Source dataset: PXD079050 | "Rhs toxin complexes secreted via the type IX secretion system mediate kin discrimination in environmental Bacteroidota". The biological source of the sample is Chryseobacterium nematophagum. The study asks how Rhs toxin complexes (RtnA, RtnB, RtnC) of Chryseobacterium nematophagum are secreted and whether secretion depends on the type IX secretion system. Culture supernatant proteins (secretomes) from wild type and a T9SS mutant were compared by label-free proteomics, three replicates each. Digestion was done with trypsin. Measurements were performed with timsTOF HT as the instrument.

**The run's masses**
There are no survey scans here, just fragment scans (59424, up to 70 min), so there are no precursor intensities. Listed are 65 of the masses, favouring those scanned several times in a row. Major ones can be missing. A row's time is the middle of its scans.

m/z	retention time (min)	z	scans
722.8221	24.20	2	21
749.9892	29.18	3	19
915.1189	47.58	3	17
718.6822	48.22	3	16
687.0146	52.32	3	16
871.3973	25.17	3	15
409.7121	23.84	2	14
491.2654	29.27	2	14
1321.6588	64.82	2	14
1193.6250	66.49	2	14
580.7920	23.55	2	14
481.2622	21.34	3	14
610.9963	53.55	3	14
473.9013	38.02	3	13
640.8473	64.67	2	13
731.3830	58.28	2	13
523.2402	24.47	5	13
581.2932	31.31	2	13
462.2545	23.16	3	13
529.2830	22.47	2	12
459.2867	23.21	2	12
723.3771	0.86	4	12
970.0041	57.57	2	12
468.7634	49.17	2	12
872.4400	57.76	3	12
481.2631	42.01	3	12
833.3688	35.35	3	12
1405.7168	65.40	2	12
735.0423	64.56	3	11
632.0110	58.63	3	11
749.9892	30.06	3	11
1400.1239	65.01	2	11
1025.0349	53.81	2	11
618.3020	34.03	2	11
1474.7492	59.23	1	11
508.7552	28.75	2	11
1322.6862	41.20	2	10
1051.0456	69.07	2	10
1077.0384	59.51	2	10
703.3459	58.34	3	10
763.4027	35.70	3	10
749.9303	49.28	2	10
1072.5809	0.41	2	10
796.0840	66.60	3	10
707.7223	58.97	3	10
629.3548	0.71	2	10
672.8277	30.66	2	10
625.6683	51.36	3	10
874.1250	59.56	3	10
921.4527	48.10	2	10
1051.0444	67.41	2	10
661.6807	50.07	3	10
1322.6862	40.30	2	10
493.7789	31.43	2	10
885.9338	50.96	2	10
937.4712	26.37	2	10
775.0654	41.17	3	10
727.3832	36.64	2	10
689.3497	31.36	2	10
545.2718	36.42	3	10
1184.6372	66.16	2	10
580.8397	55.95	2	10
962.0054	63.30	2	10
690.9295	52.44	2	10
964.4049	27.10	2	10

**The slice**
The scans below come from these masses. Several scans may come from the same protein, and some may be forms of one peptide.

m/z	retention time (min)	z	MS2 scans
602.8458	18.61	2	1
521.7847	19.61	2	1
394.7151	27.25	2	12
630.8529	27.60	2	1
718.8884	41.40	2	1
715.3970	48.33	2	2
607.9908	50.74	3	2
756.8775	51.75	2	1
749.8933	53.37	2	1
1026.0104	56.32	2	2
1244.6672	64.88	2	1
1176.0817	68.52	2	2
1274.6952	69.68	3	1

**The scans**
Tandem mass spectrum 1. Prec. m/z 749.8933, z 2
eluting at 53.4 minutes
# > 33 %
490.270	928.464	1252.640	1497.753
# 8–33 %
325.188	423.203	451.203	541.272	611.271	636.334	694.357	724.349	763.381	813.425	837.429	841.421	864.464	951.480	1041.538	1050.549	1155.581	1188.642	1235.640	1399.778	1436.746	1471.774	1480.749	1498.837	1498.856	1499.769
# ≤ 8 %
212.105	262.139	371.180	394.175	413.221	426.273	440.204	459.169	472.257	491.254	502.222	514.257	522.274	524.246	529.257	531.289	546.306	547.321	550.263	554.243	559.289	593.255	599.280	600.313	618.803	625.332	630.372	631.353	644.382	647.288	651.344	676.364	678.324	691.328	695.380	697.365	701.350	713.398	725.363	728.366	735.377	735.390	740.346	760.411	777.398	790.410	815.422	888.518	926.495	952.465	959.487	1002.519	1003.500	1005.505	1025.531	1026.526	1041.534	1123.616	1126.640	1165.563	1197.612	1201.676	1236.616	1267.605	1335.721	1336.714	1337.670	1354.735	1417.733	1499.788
Likeliest peptide: FVPNISFGFPVM(+15.99)K [99%]
Assignments: int(PNI) (325.188); y4-64 (426.273); y4-18 (472.257); y4 (490.270); int(PNISF) (559.289); y12^2 (676.364); y6 (694.357); y7 (841.421); y8-64 (864.464); y8 (928.464); y9 (1041.538); y10 (1155.581); y11-64 (1188.642); y11 (1252.640)
Probable co-eluting peptide: VM(+15.99)GFVNILSFDDK, 2+, precursor 750.88. Ions: y2 (262.139); b4 (451.203); y6 (724.349); b7 (777.398); y7 (837.429); y8 (951.480); y9 (1050.549); y10 (1197.612)

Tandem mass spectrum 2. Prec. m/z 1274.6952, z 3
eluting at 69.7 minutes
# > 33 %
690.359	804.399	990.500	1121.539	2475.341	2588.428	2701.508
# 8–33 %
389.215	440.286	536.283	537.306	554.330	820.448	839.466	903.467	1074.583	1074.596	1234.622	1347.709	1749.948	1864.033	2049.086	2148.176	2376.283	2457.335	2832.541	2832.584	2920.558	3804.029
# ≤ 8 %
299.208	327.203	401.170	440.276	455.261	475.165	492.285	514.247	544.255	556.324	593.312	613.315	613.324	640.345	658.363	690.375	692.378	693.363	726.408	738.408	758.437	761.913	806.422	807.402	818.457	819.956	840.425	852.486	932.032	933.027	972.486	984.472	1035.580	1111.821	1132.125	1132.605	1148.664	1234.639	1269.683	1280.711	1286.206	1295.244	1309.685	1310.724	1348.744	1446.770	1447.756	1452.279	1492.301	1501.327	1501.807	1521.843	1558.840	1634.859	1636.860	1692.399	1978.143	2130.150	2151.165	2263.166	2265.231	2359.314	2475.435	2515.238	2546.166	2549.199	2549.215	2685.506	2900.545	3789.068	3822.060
Likeliest peptide: AGVVLNPSTPVLMLEDIIADVDLVLLMSVNPGFGGQK [99%]
Assignments: a4 (299.208); b4 (327.203); y4 (389.215); b5 (440.286); y5 (536.283); b6-17 (537.306); int(PGFGGQ) (544.255); b6 (554.330); y6 (593.312); y7 (690.359); b8 (738.408); y8 (804.399); b9 (839.466); y9 (903.467); y10-18 (972.486); y10 (990.500); b11 (1035.580); y11 (1121.539); b12 (1148.664); y12 (1234.622); y13 (1347.709); y14 (1446.770); y28^2 (1492.301); b15 (1521.843); y31^2 (1634.859); b16 (1636.860); b17 (1749.948); b20 (2049.086); b21-18 (2130.150); b21 (2148.176); b22 (2263.166); b23 (2376.283); b24-18 (2457.335); b24 (2475.341); b25 (2588.428); b26 (2701.508); b27 (2832.541); p (3822.060)

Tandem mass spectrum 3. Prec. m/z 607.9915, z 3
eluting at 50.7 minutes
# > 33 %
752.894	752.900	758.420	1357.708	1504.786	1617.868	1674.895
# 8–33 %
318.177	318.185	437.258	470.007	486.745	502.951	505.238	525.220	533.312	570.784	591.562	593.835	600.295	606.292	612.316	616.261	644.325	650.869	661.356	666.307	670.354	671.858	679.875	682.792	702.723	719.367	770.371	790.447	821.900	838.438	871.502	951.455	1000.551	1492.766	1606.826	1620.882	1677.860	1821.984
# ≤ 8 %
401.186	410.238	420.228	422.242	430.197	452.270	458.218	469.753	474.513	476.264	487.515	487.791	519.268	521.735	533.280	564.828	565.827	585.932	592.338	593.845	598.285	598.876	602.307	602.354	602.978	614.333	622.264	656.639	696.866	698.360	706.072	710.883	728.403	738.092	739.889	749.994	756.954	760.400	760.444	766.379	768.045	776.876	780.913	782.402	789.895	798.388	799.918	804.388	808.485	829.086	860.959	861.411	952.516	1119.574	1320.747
Likeliest peptide: FGIFGDGKELPQLAMAK [99%]
Assignments: b3 (318.185); int(PQLA) (410.238); y4 (420.228); int(DGKE) (430.197); y5 (533.312); y10^2 (564.828); p-17^3 (602.307); int(PQLAMA) (612.316); y13-18^2 (670.354); y14^2 (752.894); y7 (758.420); b16^2 (838.438); y8 (871.502); b9 (951.455); y9 (1000.551); y13 (1357.708); y14 (1504.786); y15 (1617.868); y16 (1674.895)

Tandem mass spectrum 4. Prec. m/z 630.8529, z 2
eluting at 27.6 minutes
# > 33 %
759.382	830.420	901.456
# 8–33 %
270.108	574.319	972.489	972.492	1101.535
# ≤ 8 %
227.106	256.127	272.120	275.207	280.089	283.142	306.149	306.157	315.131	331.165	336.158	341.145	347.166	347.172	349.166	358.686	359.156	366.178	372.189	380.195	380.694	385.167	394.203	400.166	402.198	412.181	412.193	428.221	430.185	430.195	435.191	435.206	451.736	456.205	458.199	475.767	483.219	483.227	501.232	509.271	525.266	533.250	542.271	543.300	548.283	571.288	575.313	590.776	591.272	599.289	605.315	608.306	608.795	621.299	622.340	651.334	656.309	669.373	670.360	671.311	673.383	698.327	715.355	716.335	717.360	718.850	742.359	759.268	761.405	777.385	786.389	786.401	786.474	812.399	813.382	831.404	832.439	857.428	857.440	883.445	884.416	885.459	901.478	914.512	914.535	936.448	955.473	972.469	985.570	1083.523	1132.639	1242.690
Likeliest peptide: QFAQLVPSDKK [90%]
Assignments: y2 (275.207); b3 (347.172); b4-17 (458.199); b5-17 (571.288); y5 (574.319); p-17^2 (622.340); b6-18 (669.373); b6-17 (670.360); y6 (673.383); y7 (786.474); y8 (914.535); y9 (985.570); y10 (1132.639)

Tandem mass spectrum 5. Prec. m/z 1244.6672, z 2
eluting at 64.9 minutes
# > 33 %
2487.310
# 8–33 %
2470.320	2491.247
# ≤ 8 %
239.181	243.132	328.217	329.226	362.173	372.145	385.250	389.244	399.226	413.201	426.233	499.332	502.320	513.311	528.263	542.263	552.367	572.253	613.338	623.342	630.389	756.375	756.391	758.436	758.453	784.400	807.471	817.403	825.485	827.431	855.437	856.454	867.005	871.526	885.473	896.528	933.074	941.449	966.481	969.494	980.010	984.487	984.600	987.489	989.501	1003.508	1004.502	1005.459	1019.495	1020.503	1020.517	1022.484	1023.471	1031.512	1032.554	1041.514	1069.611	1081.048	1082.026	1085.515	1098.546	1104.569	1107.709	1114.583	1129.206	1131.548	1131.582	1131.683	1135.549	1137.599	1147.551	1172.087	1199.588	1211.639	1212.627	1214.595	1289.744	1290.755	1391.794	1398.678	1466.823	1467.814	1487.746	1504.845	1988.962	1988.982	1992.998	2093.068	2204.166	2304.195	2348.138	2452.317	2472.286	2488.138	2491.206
Likeliest peptide: LAVIDEDVEGGTSAFILQQILEK [99%]
Assignments: y3 (389.244); y4 (502.320); b6-18 (623.342); y5 (630.389); b7 (756.375); y6 (758.436); b8 (855.437); y7 (871.526); b9-18 (966.481); y18-18^2 (980.010); b9 (984.487); y8 (984.600); b10 (1041.514); b11 (1098.546); y9 (1131.683); b12 (1199.588); y11 (1289.744); y11+i (1290.755); y14 (1504.845); y21 (2304.195)

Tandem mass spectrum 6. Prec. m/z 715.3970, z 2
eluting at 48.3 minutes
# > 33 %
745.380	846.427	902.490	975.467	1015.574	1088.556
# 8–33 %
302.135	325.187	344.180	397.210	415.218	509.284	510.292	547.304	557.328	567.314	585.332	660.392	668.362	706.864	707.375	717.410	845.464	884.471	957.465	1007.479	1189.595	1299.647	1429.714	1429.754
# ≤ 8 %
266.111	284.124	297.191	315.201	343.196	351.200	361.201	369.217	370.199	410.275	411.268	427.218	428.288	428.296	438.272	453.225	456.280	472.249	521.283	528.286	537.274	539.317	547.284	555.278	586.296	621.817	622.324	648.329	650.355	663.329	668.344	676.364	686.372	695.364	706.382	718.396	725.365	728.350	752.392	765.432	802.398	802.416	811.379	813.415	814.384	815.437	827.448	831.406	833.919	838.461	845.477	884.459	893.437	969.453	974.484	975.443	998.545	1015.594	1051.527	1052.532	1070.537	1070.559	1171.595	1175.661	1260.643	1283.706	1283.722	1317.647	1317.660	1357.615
Likeliest peptide: EATILGQGIGLAMR [99%]
Assignments: b3-18 (284.124); b3 (302.135); b4-18 (397.210); b4 (415.218); b5-18 (510.292); y5 (547.304); a6 (557.328); b6-18 (567.314); b6 (585.332); y6 (660.392); p-18^2 (706.382); y7 (717.410); b8-18 (752.392); y8 (845.464); y9 (902.490); y10-17 (998.545); y10 (1015.574); y13-17 (1283.706)

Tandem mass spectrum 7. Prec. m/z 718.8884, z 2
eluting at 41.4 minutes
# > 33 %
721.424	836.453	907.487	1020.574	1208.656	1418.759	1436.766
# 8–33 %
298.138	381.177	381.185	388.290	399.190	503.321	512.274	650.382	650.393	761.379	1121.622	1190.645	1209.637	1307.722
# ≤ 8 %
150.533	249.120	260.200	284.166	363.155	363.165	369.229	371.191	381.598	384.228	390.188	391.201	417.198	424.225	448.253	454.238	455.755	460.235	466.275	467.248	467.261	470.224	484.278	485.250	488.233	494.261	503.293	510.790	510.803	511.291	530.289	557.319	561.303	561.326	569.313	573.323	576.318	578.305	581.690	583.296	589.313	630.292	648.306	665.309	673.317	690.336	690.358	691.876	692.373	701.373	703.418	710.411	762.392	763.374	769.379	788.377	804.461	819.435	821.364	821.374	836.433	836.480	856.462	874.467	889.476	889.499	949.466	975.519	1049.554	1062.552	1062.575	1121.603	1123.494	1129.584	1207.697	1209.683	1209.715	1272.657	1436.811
Likeliest peptide: EVSTLADAFDKIK [99%]
Assignments: y2 (260.200); b3-18 (298.138); int(LADA) (371.191); y3 (388.290); int(FDK) (391.201); b4-18 (399.190); b4 (417.198); y4 (503.321); y9^2 (510.790); b5-18 (512.274); b5 (530.289); y5 (650.382); y6-18 (703.418); y6 (721.424); b8-18 (769.379); y7-17 (819.435); y7 (836.453); y8-18 (889.476); y8 (907.487); y9 (1020.574); y10 (1121.622); y11-18 (1190.645); y11 (1208.656); b12-18 (1272.657); y12 (1307.722); p (1436.766)

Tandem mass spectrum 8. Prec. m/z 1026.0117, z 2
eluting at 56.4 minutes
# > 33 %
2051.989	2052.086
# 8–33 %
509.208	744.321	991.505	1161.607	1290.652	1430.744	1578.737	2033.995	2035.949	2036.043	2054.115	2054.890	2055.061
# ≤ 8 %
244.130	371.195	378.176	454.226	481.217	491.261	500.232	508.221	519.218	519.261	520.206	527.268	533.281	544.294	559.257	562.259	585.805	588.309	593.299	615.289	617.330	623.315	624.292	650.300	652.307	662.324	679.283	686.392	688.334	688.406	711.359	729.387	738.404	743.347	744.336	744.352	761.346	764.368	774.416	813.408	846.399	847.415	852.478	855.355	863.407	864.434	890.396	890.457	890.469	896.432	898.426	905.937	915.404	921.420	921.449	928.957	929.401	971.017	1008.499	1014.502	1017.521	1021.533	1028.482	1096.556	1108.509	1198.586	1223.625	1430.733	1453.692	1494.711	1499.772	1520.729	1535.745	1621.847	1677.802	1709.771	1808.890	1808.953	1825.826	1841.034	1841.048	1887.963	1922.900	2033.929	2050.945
Likeliest peptide: ELQENFEGITSDWLLEK [90%]
Assignments: b3 (371.195); b4 (500.232); y9-17^2 (544.294); y5 (688.406); b6-18 (743.347); b6-17 (744.321); b6 (761.346); b7 (890.396); y7 (890.457); y15-17^2 (896.432); b8-18 (929.401); y8 (991.505); y10 (1161.607); y11 (1290.652); y15 (1808.890)

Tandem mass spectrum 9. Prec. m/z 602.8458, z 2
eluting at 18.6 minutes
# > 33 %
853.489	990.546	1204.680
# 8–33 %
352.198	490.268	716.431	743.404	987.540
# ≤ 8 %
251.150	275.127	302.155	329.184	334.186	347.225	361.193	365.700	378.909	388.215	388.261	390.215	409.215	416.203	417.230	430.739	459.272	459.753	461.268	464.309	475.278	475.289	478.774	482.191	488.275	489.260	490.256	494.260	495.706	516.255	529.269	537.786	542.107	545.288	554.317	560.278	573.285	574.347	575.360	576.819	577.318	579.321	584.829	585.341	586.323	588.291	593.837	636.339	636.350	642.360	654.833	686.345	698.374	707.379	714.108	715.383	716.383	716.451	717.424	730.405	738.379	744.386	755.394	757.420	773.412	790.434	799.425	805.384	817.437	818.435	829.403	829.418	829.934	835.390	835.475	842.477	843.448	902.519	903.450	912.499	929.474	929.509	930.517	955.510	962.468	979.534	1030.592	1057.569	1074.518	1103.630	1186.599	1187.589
Likeliest peptide: TIHHIQSLGAK [99%]
Assignments: int(IH) (251.150); int(HH) (275.127); int(IQS) (329.184); b3-18 (334.186); b3 (352.198); b6^2 (365.700); y4 (388.261); b7^2 (409.215); y5 (475.289); b4 (489.260); y6-18 (585.341); y6-17 (586.323); p-18^2 (593.837); y7 (716.431); b6 (730.405); b7-18 (799.425); b7 (817.437); y8-18 (835.475); y8 (853.489); a8 (902.519); b8-18 (912.499); b8 (930.517); b9 (987.540); y9 (990.546); y10 (1103.630); p (1204.680)

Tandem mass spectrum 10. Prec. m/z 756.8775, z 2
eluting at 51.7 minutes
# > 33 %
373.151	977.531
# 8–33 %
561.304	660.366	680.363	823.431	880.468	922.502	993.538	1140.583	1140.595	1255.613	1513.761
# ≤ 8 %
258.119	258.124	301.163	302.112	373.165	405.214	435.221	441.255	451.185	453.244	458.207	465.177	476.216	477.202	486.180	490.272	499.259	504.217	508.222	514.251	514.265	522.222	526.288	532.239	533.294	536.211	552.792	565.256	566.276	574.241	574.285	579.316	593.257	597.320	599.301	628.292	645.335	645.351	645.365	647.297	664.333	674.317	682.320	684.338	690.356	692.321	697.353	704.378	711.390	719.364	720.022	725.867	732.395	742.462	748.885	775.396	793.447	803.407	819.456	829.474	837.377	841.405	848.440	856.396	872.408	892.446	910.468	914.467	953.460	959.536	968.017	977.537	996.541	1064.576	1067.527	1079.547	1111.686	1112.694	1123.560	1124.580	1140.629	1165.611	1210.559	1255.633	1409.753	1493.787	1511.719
Likeliest peptide: AWDYPSLLDAYAK [99%]
Assignments: b2 (258.124); b3 (373.151); y4-17 (435.221); int(WDY) (465.177); a4 (508.222); int(PSLLD) (526.288); b4 (536.211); y6 (680.363); y7 (793.447); y9 (977.531); y10-17 (1123.560); y10 (1140.595); y11 (1255.613)

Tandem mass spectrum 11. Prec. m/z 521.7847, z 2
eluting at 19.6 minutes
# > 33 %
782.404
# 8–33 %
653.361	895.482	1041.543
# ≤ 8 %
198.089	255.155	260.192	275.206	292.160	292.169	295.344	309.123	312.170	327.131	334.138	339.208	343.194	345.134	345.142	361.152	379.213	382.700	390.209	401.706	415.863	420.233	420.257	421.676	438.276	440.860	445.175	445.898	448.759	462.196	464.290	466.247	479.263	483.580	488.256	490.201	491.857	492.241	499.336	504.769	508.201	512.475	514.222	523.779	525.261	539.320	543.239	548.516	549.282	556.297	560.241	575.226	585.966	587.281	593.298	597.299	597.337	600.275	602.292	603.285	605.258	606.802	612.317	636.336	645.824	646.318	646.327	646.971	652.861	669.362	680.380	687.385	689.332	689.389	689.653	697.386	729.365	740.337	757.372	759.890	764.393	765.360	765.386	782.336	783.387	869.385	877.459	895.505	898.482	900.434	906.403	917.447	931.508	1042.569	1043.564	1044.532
Likeliest peptide: FIENTYKK [99%]
Assignments: y2 (275.206); int(ENT-18) (327.131); int(ENT) (345.142); y6-18^2 (382.700); b3 (390.209); y3-18 (420.257); y3 (438.276); int(ENTY) (508.201); y4 (539.320); b5-18 (587.281); y5-17 (636.336); y5 (653.361); y6-18 (764.393); y6-17 (765.386); y6 (782.404); y7 (895.482)

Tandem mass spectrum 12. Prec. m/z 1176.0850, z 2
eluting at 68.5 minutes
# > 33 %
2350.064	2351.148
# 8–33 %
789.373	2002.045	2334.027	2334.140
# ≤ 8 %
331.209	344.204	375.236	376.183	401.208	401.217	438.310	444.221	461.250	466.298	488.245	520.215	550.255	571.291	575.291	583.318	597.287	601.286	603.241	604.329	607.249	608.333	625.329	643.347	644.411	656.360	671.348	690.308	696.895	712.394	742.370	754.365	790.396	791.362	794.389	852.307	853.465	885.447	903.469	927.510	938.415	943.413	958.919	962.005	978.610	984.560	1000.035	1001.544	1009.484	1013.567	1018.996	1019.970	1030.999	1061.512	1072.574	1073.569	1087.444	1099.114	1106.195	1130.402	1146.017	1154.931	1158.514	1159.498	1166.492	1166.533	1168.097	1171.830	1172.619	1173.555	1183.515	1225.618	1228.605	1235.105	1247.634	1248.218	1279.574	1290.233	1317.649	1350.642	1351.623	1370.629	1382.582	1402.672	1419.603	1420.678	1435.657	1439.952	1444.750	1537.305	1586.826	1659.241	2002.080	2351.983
Likeliest peptide: LFDAGADVLVAGNAVFSSESPER [90%]
Assignments: b3 (376.183); y3 (401.217); y4 (488.245); b6 (575.291); b7 (690.308); b8 (789.373); y7 (791.362); y8 (938.415); b10 (1001.544); b11 (1072.574); b13-18 (1225.618); y12 (1279.574); y13 (1350.642); p (2351.148)

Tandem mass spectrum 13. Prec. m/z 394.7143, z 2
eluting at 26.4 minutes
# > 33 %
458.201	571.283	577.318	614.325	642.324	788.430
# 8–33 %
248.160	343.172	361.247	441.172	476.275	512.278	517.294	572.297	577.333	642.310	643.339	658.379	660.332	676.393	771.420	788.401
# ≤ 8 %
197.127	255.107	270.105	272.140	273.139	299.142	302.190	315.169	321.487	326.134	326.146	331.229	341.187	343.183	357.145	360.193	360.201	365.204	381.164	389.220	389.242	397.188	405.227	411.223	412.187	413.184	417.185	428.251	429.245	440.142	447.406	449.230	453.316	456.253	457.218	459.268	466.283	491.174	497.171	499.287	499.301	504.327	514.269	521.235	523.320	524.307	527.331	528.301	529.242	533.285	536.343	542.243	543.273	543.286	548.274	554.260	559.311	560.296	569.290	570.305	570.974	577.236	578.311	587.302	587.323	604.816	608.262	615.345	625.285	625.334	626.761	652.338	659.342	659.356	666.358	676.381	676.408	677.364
Likeliest peptide: unassigned

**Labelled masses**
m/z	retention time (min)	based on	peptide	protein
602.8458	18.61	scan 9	TIHHIQSLGAK	rpe
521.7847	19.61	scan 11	FIENTYKK	rpe
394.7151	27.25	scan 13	no label	-
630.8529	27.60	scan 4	QFAQLVPSDKK	murC
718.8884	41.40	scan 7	EVSTLADAFDKIK	murC
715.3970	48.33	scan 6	EATILGQGIGLAMR	Transketolase (A0A3M7LA41)
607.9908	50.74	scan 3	FGIFGDGKELPQLAMAK	Transketolase (A0A3M7LA41)
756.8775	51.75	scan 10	AWDYPSLLDAYAK	Transketolase (A0A3M7LA41)
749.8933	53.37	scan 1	FVPNISFGFPVM(+15.99)K	rpe
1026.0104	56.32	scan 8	ELQENFEGITSDWLLEK	murC
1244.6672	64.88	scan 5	LAVIDEDVEGGTSAFILQQILEK	Transketolase (A0A3M7LA41)
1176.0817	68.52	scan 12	LFDAGADVLVAGNAVFSSESPER	rpe
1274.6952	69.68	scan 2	AGVVLNPSTPVLMLEDIIADVDLVLLMSVNPGFGGQK	rpe

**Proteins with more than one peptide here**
- Scans 1, 2, 9, 11 and 12: 5 peptides of Ribulose-phosphate 3-epimerase (rpe, A0A3M7LD02). These scans cover residues 42-54, 101-156 and 187-209 of its 216 residues.
- Scans 3, 5, 6 and 10: 4 peptides of Transketolase (D1632_08460, A0A3M7LA41). These scans cover residues 48-64, 257-269, 532-545 and 730-752 of its 810 residues.
- Scans 4, 7 and 8: 3 peptides of UDP-N-acetylmuramate--L-alanine ligase (murC, A0A3M7LDV2). These scans cover residues 207-217, 388-404 and 411-423 of its 456 residues.